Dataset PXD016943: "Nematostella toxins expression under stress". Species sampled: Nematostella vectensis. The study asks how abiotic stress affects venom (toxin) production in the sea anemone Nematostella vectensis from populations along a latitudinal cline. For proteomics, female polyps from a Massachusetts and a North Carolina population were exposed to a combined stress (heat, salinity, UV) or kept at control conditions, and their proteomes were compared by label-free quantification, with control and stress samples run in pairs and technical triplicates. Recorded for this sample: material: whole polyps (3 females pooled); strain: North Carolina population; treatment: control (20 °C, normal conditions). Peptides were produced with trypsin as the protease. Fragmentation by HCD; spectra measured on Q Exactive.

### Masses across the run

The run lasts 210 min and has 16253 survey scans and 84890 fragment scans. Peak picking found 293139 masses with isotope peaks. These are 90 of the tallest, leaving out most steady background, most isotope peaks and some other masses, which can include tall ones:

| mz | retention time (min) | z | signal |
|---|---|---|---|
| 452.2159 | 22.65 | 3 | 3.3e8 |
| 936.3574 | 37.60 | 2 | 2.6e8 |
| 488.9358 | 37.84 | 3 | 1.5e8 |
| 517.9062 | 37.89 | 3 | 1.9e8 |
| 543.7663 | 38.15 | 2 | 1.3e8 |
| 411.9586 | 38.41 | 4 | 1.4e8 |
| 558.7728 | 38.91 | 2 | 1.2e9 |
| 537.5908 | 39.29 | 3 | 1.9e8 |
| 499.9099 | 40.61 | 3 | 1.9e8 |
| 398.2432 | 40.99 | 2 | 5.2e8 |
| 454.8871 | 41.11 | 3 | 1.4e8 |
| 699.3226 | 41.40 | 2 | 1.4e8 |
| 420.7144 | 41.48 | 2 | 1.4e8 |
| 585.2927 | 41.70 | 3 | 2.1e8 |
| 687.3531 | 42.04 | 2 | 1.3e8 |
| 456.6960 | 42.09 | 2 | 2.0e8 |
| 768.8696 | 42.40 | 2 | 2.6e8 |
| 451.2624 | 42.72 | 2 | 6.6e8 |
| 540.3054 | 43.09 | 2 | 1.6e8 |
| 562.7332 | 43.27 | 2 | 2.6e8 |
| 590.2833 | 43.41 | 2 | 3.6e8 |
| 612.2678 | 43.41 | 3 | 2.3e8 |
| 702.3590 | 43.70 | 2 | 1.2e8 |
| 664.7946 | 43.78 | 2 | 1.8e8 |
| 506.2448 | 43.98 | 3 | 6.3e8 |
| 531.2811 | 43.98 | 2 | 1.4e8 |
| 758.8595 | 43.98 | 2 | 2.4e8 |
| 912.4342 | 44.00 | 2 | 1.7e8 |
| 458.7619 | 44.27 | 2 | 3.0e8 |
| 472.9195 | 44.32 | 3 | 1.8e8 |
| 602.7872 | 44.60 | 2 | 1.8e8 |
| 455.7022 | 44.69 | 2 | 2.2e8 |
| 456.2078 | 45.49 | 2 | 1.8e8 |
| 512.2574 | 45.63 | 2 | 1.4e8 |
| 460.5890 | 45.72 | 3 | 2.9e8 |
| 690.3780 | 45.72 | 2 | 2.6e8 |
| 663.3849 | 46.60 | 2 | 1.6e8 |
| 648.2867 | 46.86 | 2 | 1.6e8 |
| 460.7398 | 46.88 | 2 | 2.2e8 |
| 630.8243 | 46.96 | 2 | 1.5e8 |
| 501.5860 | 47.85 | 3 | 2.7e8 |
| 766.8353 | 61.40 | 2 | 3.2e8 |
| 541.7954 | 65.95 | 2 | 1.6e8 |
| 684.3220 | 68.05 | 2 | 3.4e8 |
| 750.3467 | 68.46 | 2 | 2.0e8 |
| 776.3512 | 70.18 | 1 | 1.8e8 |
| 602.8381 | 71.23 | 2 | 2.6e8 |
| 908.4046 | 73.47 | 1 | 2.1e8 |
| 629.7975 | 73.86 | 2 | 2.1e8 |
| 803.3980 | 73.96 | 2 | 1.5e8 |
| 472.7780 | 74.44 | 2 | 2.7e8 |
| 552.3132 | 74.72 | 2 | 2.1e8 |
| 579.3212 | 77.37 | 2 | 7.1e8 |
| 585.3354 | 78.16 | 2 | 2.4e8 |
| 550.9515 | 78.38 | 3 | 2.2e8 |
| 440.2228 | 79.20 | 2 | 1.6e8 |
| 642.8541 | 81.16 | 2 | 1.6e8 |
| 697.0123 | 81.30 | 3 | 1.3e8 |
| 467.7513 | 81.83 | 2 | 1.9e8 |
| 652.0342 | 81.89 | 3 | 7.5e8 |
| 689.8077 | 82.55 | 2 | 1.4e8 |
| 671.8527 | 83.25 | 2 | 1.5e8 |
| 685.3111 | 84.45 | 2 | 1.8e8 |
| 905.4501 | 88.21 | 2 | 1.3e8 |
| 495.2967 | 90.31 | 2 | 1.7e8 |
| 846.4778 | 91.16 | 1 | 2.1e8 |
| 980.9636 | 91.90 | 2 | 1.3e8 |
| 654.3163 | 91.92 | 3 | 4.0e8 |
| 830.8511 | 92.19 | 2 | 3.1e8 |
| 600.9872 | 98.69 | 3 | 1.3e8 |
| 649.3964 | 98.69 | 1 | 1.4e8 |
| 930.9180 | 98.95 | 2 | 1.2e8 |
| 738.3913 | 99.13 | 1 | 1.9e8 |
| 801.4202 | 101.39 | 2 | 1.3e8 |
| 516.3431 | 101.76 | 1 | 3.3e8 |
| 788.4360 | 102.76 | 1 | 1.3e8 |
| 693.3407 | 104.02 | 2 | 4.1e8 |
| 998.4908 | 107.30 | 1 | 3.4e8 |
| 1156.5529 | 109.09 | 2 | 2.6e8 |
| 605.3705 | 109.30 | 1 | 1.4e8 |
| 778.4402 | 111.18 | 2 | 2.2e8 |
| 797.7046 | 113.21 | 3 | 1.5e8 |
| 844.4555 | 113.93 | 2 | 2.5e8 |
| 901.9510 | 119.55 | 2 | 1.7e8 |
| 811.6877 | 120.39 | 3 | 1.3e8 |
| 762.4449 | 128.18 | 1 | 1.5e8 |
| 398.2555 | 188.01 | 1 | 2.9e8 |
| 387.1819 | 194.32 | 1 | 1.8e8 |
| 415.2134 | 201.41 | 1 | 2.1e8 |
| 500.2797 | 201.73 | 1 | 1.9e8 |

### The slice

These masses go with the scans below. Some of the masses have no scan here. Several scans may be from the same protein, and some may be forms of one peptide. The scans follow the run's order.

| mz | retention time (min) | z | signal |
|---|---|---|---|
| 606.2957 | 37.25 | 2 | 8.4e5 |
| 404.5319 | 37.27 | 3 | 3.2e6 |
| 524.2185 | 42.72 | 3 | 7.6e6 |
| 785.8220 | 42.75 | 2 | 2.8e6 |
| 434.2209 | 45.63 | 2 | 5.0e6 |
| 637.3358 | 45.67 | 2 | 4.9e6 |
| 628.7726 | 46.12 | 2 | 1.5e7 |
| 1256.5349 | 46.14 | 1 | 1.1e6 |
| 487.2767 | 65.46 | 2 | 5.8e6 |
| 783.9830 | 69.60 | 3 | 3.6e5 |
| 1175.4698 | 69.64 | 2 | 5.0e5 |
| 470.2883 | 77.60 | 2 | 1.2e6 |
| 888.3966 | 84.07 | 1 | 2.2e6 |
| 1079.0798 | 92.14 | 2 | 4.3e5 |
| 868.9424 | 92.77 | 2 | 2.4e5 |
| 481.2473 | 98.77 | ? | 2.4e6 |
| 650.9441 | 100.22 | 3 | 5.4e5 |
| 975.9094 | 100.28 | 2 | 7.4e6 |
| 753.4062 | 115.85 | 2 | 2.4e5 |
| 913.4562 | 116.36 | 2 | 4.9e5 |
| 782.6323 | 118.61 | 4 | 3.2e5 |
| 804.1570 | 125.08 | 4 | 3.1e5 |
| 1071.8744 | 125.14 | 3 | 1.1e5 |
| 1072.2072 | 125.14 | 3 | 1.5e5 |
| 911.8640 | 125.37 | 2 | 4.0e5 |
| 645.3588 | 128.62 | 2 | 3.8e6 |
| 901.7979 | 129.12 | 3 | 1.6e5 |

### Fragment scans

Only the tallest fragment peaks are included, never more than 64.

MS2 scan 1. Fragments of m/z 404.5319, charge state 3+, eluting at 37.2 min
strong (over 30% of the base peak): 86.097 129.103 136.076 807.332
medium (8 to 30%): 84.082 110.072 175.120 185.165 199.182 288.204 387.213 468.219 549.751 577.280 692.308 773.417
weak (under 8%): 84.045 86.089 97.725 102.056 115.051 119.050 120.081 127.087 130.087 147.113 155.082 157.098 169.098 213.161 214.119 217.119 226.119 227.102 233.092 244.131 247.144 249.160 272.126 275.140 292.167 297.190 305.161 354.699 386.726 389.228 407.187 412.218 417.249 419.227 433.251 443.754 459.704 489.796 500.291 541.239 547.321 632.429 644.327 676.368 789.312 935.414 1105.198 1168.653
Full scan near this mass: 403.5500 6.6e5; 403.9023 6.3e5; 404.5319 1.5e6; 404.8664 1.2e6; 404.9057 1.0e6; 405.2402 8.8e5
Best match: IYKDDC[+57.0215]ELR, confident
Source protein: Kazal-like domain-containing protein (NEMVEDRAFT_v1g113718, A7SCV7)
Identified fragments:
mz,ion
84.045,imm. E-18
84.082,imm. K-17
86.097,imm. L/I
102.056,imm. E
136.076,imm. Y
175.120,y1
244.131,internal KD
249.160,a2
288.204,y2
292.167,internal YK
417.249,y3
459.704,y7-17^2+
468.219,y7^2+
541.239,y8-17^2+
549.751,y8^2+
577.280,y4
692.308,y5
807.332,y6

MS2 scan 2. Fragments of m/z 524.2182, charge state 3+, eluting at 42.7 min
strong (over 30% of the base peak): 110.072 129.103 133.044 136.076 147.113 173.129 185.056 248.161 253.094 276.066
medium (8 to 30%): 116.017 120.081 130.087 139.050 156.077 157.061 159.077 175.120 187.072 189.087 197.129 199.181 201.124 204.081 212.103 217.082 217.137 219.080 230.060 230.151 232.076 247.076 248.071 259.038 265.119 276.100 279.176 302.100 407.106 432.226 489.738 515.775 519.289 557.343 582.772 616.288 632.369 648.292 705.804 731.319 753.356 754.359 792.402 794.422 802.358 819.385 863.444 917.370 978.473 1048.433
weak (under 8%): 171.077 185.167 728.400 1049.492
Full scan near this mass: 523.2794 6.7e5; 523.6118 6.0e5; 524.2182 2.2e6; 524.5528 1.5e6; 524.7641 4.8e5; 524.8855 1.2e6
Best match: C[+57.0215]DMDADAC[+57.0215]IRDTK, confident
Source protein: Kazal-like domain-containing protein (NEMVEDRAFT_v1g113718, A7SCV7)
Identified fragments:
mz,ion
129.103,y1-18
130.087,y1-17
133.044,a1
147.113,y1
230.151,y2-18
248.071,a2
248.161,y2
276.066,b2
302.100,internal DAD
407.106,b3
432.226,y7^2+
489.738,y8^2+
519.289,y4
582.772,y10^2+
632.369,y5
648.292,y11^2+
705.804,y12^2+
792.402,y6
863.444,y7
978.473,y8

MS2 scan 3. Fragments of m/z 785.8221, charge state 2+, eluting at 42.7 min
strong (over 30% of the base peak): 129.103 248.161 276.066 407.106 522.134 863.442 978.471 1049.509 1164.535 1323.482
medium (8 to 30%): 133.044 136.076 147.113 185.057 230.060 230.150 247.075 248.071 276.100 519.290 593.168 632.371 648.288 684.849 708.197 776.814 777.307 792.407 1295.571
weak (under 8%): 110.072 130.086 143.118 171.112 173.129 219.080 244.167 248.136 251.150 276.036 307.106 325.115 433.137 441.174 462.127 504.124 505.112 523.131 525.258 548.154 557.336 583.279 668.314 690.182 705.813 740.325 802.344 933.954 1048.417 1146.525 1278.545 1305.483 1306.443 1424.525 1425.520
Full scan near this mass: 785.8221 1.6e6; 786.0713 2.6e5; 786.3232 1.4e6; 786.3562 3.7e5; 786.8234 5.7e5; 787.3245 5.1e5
Same neutral mass as scan 2, at another charge and at about the same time. Recurring here: that scan's y2, y4, y5, y6, y7, y8, y11^2+ and y12^2+.
Best match: C[+57.0215]DMDADAC[+57.0215]IRDTK, confident
Source protein: Kazal-like domain-containing protein (NEMVEDRAFT_v1g113718, A7SCV7)
Identified fragments:
mz,ion
129.103,y1-18
130.086,y1-17
133.044,a1
147.113,y1
219.080,internal DM-28
230.150,y2-18
247.075,internal DM
248.071,a2
248.161,y2
276.066,b2
407.106,b3
433.137,internal DMDA
504.124,b4-18
519.290,y4
522.134,b4
525.258,y9^2+
593.168,b5
632.371,y5
648.288,y11^2+
690.182,b6-18
705.813,y12^2+
708.197,b6
776.814,parent-18^2+
777.307,parent-17^2+
792.407,y6
863.442,y7
978.471,y8
1049.509,y9
1146.525,y10-18
1164.535,y10
1278.545,y11-17
1295.571,y11
1305.483,b11-18
1306.443,b11-17
1323.482,b11
1424.525,b12
1425.520,b12 isotope

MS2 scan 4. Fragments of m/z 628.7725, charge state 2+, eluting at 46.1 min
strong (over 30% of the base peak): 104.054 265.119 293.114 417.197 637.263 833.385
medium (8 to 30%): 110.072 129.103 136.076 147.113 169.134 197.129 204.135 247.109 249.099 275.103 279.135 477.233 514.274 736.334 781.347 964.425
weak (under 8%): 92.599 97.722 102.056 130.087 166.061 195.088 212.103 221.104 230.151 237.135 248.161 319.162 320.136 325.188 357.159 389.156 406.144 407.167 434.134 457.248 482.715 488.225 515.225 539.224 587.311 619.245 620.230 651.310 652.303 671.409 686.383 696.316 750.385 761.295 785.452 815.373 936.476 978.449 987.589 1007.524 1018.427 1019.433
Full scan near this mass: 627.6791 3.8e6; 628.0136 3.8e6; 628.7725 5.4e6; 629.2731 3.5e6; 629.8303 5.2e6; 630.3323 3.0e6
Best match: EYMPVC[+57.0215]GTDGK, confident
Source protein: Kazal-like domain-containing protein (NEMVEDRAFT_v1g113718, A7SCV7)
Identified fragments:
mz,ion
102.056,a1
104.054,imm. M
129.103,y1-18
130.087,y1-17
136.076,imm. Y
147.113,y1
169.134,internal PV-28
197.129,internal PV
204.135,y2
265.119,a2
275.103,b2-18
293.114,b2
319.162,y3
357.159,internal PVC[+57.0215]
406.144,b3-18
417.197,y8^2+
434.134,internal C[+57.0215]GTD
477.233,y5
482.715,y9^2+
637.263,y6
736.334,y7
815.373,y8-18
833.385,y8
964.425,y9

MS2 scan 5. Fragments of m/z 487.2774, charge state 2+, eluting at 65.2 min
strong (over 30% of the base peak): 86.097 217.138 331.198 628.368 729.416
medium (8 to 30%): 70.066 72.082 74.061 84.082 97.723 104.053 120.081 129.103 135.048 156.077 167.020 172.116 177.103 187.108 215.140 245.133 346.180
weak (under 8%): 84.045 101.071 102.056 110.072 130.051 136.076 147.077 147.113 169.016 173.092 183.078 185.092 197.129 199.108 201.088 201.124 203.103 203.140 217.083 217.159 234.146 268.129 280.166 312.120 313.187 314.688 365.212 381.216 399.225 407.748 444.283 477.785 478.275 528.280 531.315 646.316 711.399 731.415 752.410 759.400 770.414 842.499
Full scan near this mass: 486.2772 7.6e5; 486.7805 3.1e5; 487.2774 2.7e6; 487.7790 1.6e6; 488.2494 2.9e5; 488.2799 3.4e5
Best match: MITPSLPSK, confident
Source protein: Kazal-like domain-containing protein (NEMVEDRAFT_v1g113718, A7SCV7)
Identified fragments:
mz,ion
70.066,imm. P
74.061,imm. T
84.082,imm. K-17
86.097,imm. L/I
104.053,imm. M
129.103,y1-18
147.113,y1
185.092,internal PS
197.129,internal IT-18
199.108,internal TP
201.124,internal SL
215.140,internal IT
217.138,a2
234.146,y2
245.133,b2
313.187,y3-18
314.688,y6^2+
331.198,y3
346.180,b3
365.212,y7^2+
399.225,internal ITPS
444.283,y4
531.315,y5
628.368,y6
711.399,y7-18
729.416,y7
842.499,y8

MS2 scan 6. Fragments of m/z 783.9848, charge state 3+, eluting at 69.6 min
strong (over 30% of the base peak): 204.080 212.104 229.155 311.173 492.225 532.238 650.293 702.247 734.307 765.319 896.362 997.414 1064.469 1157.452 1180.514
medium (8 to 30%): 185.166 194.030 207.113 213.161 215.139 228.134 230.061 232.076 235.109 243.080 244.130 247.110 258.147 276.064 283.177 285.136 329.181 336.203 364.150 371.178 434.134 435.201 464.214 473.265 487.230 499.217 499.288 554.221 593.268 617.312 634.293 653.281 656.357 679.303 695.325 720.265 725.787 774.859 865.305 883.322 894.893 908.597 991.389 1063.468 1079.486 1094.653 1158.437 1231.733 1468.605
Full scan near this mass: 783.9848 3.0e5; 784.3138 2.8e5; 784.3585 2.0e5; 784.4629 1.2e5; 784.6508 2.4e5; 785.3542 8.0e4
Best match: C[+57.0215]ASDGQTYPNVC[+57.0215]TMDSAGC[+57.0215]QK, confident
Source protein: Kazal-like domain-containing protein (NEMVEDRAFT_v1g113718, A7SCV7)
Identified fragments:
mz,ion
204.080,a2
212.104,internal PN
232.076,b2
258.147,y2-17
311.173,internal PNV
434.134,b4
435.201,y3
492.225,y4
499.217,y9^2+
650.293,y6
702.247,b7-18
720.265,b7
725.787,y13-17^2+
734.307,y13^2+
765.319,y7
865.305,b8-18
883.322,b8
896.362,y8
997.414,y9
1157.452,y10

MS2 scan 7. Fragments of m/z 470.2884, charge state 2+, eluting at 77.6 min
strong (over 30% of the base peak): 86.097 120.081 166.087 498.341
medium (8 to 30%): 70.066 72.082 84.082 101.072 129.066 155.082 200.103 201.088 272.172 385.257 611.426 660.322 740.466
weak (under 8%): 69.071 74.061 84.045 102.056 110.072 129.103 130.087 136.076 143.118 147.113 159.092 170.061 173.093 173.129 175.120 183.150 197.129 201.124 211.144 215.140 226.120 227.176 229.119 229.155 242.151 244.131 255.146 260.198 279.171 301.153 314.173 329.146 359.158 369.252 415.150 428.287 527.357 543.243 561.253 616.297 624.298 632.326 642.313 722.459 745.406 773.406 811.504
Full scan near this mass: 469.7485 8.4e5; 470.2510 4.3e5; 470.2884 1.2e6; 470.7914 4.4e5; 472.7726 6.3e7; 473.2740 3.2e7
Best match: GAAEILLPR, confident
Source protein: Calcium-transporting ATPase (NEMVEDRAFT_v1g166010, A7S3H9)
Identified fragments:
mz,ion
70.066,imm. P
84.045,imm. E-18
86.097,imm. L/I
101.072,a2
102.056,imm. E
129.066,b2
173.093,internal AE-28
175.120,y1
183.150,internal LP-28
200.103,b3
201.088,internal AE
211.144,internal LP
227.176,internal IL
255.146,y2-17
272.172,y2
301.153,a4
314.173,internal AEI
329.146,b4
385.257,y3
498.341,y4
611.426,y5
722.459,y6-18
740.466,y6
811.504,y7

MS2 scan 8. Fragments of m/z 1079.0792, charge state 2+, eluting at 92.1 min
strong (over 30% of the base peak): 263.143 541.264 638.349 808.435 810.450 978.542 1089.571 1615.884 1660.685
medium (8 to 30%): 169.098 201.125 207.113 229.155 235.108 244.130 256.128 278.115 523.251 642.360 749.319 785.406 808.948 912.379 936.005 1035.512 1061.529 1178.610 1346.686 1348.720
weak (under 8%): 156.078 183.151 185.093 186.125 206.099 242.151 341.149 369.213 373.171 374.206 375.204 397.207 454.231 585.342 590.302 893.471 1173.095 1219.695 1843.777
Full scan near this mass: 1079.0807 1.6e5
Best match: LGDPASPGIELQPAPAGPINNK with an M+1 precursor, fairly confident
Source protein: Calcium-transporting ATPase (NEMVEDRAFT_v1g166010, A7S3H9)
Identified fragments:
mz,ion
169.098,internal PA
185.093,internal SP
242.151,internal LQ
244.130,y2-17
256.128,internal PAS
341.149,internal GDPA
375.204,y3
397.207,internal PGIE
454.231,b5
523.251,b6-18
541.264,b6
585.342,y5
638.349,internal PGIELQ
642.360,y6
808.435,b9
810.450,y8
936.005,y19^2+
978.542,y10
1089.571,y11-17
1178.610,b12
1219.695,y12
1346.686,b14
1348.720,y13
1615.884,y16

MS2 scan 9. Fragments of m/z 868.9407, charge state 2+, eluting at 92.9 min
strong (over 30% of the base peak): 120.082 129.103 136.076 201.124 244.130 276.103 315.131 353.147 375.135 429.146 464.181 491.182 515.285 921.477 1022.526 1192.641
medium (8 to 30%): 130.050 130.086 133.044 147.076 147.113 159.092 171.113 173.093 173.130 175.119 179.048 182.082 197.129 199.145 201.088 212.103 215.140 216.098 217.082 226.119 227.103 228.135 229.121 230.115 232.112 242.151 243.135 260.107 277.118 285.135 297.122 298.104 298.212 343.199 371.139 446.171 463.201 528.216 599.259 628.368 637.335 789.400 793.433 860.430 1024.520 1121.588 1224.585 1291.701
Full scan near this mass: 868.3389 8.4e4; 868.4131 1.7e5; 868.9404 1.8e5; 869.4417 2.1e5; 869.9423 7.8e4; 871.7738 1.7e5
Best match: QGEMVAVTGAGVHDGPVL, fairly confident
Source protein: Calcium-transporting ATPase (NEMVEDRAFT_v1g166010, A7S3H9)
Identified fragments:
mz,ion
212.103,internal TGA-18
228.135,internal AGV
230.115,internal TGA
297.122,b3-18
298.104,b3-17
315.131,b3
429.146,b4-17
446.171,b4
528.216,b5-17
599.259,b6-17
637.335,y6
793.433,y8
860.430,parent-17^2+
921.477,y10
1022.526,y11
1121.588,y12
1192.641,y13
1291.701,y14

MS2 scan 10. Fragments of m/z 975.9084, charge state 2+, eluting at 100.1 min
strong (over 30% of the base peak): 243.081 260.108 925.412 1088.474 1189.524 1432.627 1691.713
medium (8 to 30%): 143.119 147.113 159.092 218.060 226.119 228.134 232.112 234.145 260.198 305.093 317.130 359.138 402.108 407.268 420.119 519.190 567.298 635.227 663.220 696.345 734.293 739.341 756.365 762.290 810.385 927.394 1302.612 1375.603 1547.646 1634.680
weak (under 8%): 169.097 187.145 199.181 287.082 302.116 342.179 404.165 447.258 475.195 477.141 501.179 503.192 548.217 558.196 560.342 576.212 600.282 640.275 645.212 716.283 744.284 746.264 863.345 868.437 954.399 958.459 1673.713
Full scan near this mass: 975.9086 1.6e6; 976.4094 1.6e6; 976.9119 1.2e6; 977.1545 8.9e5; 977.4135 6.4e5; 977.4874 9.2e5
Best match: VC[+57.0215]GSDGWTYDNEC[+57.0215]FLK, confident
Source protein: Kazal-like domain-containing protein (NEMVEDRAFT_v1g113718, A7SCV7)
Identified fragments:
mz,ion
147.113,y1
159.092,imm. W
218.060,internal C[+57.0215]G
232.112,a2
260.108,b2
260.198,y2
287.082,internal C[+57.0215]GS-18
305.093,internal C[+57.0215]GS
317.130,b3
359.138,internal DGW
404.165,b4
407.268,y3
420.119,internal C[+57.0215]GSD
501.179,b5-18
519.190,b5
548.217,a6
558.196,b6-18
567.298,y4
576.212,b6
696.345,y5
734.293,a7
744.284,b7-18
762.290,b7
810.385,y6
863.345,b8
925.412,y7
1088.474,y8
1189.524,y9
1375.603,y10
1432.627,y11
1547.646,y12
1634.680,y13
1673.713,y14-18
1691.713,y14

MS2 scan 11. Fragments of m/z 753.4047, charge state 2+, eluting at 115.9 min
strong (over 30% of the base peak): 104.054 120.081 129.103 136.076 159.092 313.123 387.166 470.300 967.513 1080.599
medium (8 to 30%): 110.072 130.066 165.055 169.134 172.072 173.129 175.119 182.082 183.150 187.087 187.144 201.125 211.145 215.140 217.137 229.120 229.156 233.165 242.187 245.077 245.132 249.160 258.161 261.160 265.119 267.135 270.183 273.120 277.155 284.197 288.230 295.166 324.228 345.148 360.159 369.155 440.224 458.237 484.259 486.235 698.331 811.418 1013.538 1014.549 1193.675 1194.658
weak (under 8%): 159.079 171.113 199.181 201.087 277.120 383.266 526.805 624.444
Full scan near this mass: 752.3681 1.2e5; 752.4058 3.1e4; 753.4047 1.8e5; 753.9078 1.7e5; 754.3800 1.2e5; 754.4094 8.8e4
Best match: VGILKPDEDILMY, confident
Source protein: Calcium-transporting ATPase (NEMVEDRAFT_v1g166010, A7S3H9)
Identified fragments:
mz,ion
104.054,imm. M
129.103,a2
136.076,imm. Y
182.082,y1
242.187,a3
270.183,b3
284.197,internal GIL
313.123,y2
383.266,b4
484.259,b9^2+
967.513,b9
1080.599,b10
1193.675,b11

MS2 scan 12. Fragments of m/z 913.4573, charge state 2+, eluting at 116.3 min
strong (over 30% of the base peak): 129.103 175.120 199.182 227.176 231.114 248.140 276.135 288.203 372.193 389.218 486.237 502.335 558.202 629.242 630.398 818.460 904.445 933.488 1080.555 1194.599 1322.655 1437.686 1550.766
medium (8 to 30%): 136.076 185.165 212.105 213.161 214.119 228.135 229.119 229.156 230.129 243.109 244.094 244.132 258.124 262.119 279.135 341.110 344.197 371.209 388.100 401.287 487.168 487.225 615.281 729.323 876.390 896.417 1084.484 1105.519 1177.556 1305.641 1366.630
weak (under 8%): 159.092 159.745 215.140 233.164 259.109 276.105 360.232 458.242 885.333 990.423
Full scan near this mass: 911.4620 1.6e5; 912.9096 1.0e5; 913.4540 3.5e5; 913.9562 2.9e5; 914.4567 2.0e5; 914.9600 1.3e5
Best match: QFIDQNFDGMQTLIR, confident
Source protein: Calcium-transporting ATPase (NEMVEDRAFT_v1g166010, A7S3H9)
Identified fragments:
mz,ion
175.120,y1
199.182,internal LI-28
215.140,internal TL
227.176,internal LI
229.119,internal ID
243.109,internal QN
244.094,internal DQ
248.140,a2
258.124,b2-18
259.109,b2-17
262.119,internal NF
276.135,b2
288.203,y2
371.209,b3-18
372.193,b3-17
389.218,b3
401.287,y3
458.242,y8-18^2+
486.237,b4-18
487.225,b4-17
502.335,y4
615.281,b5-17
630.398,y5
729.323,b6-17
818.460,y7
876.390,b7-17
904.445,parent-18^2+
933.488,y8
990.423,b8-18
1080.555,y9
1194.599,y10
1305.641,y11-17
1322.655,y11
1437.686,y12
1550.766,y13

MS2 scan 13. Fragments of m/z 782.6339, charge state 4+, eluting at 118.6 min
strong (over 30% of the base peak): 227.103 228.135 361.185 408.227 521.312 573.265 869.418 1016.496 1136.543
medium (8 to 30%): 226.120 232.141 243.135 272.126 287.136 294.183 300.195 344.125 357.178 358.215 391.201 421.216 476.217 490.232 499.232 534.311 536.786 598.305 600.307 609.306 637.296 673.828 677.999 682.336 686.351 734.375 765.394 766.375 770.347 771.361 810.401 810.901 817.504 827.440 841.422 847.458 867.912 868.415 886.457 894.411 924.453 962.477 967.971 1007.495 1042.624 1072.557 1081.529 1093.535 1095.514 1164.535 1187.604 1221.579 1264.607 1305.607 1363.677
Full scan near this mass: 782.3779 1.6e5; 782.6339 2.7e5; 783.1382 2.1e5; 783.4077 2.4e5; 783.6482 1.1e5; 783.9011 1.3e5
Best match: unidentified

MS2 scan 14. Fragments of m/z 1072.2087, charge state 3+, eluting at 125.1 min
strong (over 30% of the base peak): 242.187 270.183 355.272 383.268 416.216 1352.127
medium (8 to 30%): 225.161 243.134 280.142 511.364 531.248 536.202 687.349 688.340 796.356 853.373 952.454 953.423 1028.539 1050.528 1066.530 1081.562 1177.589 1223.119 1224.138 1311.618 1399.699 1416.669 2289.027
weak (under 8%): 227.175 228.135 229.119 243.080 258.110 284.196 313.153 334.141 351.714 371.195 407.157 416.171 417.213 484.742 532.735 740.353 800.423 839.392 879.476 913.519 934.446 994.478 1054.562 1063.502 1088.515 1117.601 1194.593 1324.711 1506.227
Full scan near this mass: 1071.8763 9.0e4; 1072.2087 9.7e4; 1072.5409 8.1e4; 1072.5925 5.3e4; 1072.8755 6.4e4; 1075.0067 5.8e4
Best match: VGILKPDEDILMYTGQEFNSYIRDPDGK with an M+1 precursor, fairly confident
Source protein: Calcium-transporting ATPase (NEMVEDRAFT_v1g166010, A7S3H9)
Identified fragments:
mz,ion
227.175,internal IL
229.119,internal DI
242.187,a3
258.110,internal QE
270.183,b3
284.196,internal GIL
355.272,a4
383.268,b4
416.216,y4
511.364,b5
531.248,y5
687.349,y6
800.423,y7
1050.528,y9
1352.127,y23^2+
1399.699,b24^2+

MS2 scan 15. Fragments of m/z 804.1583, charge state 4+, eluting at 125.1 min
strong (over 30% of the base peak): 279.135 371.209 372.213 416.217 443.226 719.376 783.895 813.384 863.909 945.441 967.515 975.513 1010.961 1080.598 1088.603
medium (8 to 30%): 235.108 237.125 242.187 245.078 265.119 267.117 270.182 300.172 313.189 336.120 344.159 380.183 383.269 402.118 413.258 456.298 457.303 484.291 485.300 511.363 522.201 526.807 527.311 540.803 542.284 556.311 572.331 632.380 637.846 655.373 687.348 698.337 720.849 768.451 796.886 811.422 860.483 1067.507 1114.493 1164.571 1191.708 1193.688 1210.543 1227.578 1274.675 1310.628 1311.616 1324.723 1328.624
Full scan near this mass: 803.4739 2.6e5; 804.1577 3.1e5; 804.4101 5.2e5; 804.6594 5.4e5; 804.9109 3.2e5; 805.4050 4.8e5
Compared with scan 11, the neutral mass is about 1707.81 Da heavier. Recurring here: scan 11's b3, b4, b9, b10 and b11.
Best match: VGILKPDEDILMYTGQEFNSYIRDPDGK, confident
Source protein: Calcium-transporting ATPase (NEMVEDRAFT_v1g166010, A7S3H9)
Identified fragments:
mz,ion
242.187,a3
270.182,b3
383.269,b4
416.217,y4
511.363,b5
540.803,b10^2+
687.348,y6
720.849,y12^2+
813.384,y14^2+
863.909,y15^2+
945.441,y16^2+
967.515,b9
1010.961,y17^2+
1067.507,y18^2+
1080.598,b10
1164.571,y10
1193.688,b11
1324.723,b12

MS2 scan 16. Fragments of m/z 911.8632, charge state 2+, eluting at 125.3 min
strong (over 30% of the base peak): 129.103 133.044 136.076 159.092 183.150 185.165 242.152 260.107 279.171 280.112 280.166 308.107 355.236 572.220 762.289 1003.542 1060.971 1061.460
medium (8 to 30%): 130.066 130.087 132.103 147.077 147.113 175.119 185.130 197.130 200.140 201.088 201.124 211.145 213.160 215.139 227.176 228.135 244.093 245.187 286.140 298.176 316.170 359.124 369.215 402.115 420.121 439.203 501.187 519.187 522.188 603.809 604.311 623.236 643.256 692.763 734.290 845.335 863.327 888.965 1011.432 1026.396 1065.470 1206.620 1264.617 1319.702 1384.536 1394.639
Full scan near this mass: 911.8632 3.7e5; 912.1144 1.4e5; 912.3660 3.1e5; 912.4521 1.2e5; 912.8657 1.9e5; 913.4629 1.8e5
Compared with scan 10, the neutral mass is about 128.09 Da lighter. Shared peaks include scan 10's b2, b5, b7 and b8. Moved by the same mass: that scan's y2 to 132.103 (y1 here), y3 to 279.171 (y2 here), y4 to 439.203 (y3 here).
Best match: VC[+57.0215]GSDGWTYDNEC[+57.0215]FL, confident
Source protein: Kazal-like domain-containing protein (NEMVEDRAFT_v1g113718, A7SCV7)
Identified fragments:
mz,ion
132.103,y1
133.044,imm. C(cam)
136.076,imm. Y
159.092,imm. W
260.107,b2
279.171,y2
359.124,internal DNE
420.121,internal C[+57.0215]GSD
439.203,y3
519.187,b5
522.188,internal YDNE
734.290,a7
762.289,b7
845.335,b8-18
863.327,b8
1026.396,b9
1384.536,b12

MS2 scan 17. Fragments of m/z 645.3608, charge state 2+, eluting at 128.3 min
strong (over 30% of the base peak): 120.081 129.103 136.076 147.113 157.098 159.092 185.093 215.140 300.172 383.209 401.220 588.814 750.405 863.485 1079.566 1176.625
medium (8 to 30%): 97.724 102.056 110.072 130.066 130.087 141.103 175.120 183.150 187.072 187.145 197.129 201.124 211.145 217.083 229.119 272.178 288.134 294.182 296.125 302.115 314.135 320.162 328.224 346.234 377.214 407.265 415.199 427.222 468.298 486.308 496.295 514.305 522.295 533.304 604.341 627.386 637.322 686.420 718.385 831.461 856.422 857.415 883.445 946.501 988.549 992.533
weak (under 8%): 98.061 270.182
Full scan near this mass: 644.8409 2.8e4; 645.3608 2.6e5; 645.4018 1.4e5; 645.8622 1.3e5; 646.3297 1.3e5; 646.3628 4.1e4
Best match: IPSELLDDLFK, confident
Source protein: Calcium-transporting ATPase (NEMVEDRAFT_v1g166010, A7S3H9)
Identified fragments:
mz,ion
102.056,imm. E
120.081,imm. F
129.103,y1-18
130.087,y1-17
147.113,y1
183.150,a2
211.145,b2
270.182,a3
294.182,y2
296.125,internal PSE-18
314.135,internal PSE
407.265,y3
427.222,b4
522.295,y4
588.814,y10^2+
637.322,y5
750.405,y6
863.485,y7
883.445,b8
992.533,y8
1079.566,y9
1176.625,y10

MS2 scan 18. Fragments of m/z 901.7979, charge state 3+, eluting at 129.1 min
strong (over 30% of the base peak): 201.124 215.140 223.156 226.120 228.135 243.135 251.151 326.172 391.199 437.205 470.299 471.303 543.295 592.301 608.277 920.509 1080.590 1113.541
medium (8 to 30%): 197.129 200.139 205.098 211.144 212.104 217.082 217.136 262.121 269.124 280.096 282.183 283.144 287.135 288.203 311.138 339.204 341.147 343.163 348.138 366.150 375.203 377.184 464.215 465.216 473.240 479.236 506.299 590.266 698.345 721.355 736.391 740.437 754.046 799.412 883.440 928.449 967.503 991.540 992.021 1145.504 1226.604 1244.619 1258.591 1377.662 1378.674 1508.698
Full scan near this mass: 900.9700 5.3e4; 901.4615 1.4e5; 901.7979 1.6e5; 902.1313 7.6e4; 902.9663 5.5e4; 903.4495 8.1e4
Best match: VGILKPDEDILMYTGQEFNSYIR with an M+2 precursor, fairly confident
Source protein: Calcium-transporting ATPase (NEMVEDRAFT_v1g166010, A7S3H9)
Identified fragments:
mz,ion
288.203,y2
391.199,y6-18^2+
799.412,y6
928.449,y7
967.503,b9
1080.590,b10
1113.541,y9
1377.662,y11
1378.674,y11 isotope
1508.698,y12

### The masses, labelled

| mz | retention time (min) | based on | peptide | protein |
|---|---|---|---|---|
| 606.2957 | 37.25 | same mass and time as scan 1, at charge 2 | IYKDDC[+57.0215]ELR | Kazal-like domain-containing protein (A7SCV7) |
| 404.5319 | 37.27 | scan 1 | IYKDDC[+57.0215]ELR | Kazal-like domain-containing protein (A7SCV7) |
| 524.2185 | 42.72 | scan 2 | C[+57.0215]DMDADAC[+57.0215]IRDTK | Kazal-like domain-containing protein (A7SCV7) |
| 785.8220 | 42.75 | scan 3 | C[+57.0215]DMDADAC[+57.0215]IRDTK | Kazal-like domain-containing protein (A7SCV7) |
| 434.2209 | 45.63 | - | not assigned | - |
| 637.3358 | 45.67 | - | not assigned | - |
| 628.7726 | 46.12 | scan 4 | EYMPVC[+57.0215]GTDGK | Kazal-like domain-containing protein (A7SCV7) |
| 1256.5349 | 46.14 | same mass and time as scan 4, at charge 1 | EYMPVC[+57.0215]GTDGK | Kazal-like domain-containing protein (A7SCV7) |
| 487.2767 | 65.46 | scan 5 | MITPSLPSK | Kazal-like domain-containing protein (A7SCV7) |
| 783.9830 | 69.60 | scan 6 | C[+57.0215]ASDGQTYPNVC[+57.0215]TMDSAGC[+57.0215]QK | Kazal-like domain-containing protein (A7SCV7) |
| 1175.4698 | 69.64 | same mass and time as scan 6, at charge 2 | C[+57.0215]ASDGQTYPNVC[+57.0215]TMDSAGC[+57.0215]QK | Kazal-like domain-containing protein (A7SCV7) |
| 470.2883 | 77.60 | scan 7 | GAAEILLPR | Calcium-transporting ATPase (A7S3H9) |
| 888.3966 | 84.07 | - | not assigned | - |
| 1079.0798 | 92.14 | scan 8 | LGDPASPGIELQPAPAGPINNK with an M+1 precursor | Calcium-transporting ATPase (A7S3H9) |
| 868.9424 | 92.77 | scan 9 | QGEMVAVTGAGVHDGPVL | Calcium-transporting ATPase (A7S3H9) |
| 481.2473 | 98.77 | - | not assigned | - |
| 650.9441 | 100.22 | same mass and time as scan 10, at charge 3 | VC[+57.0215]GSDGWTYDNEC[+57.0215]FLK | Kazal-like domain-containing protein (A7SCV7) |
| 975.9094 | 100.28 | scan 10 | VC[+57.0215]GSDGWTYDNEC[+57.0215]FLK | Kazal-like domain-containing protein (A7SCV7) |
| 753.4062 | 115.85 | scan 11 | VGILKPDEDILMY | Calcium-transporting ATPase (A7S3H9) |
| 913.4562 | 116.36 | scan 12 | QFIDQNFDGMQTLIR | Calcium-transporting ATPase (A7S3H9) |
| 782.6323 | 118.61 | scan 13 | not assigned | - |
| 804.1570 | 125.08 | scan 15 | VGILKPDEDILMYTGQEFNSYIRDPDGK | Calcium-transporting ATPase (A7S3H9) |
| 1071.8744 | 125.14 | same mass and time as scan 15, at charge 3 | VGILKPDEDILMYTGQEFNSYIRDPDGK | Calcium-transporting ATPase (A7S3H9) |
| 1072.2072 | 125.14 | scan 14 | VGILKPDEDILMYTGQEFNSYIRDPDGK with an M+1 precursor | Calcium-transporting ATPase (A7S3H9) |
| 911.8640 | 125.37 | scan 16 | VC[+57.0215]GSDGWTYDNEC[+57.0215]FL | Kazal-like domain-containing protein (A7SCV7) |
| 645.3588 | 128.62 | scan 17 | IPSELLDDLFK | Calcium-transporting ATPase (A7S3H9) |
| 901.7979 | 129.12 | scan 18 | VGILKPDEDILMYTGQEFNSYIR with an M+2 precursor | Calcium-transporting ATPase (A7S3H9) |

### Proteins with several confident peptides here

- Scans 1, 2, 3, 4, 5, 6, 10 and 16: 7 peptides of Kazal-like domain-containing protein (NEMVEDRAFT_v1g113718, A7SCV7). These scans cover residues 8-18, 93-101, 133-145, 176-184, 226-246 and 271-286 of its 312 residues.
- Scans 7, 8, 9, 11, 12, 14, 15, 17 and 18: 8 peptides of Calcium-transporting ATPase (NEMVEDRAFT_v1g166010, A7S3H9). These scans cover residues 33-47, 263-284, 444-454, 539-547, 658-685 and 724-741 of its 1075 residues.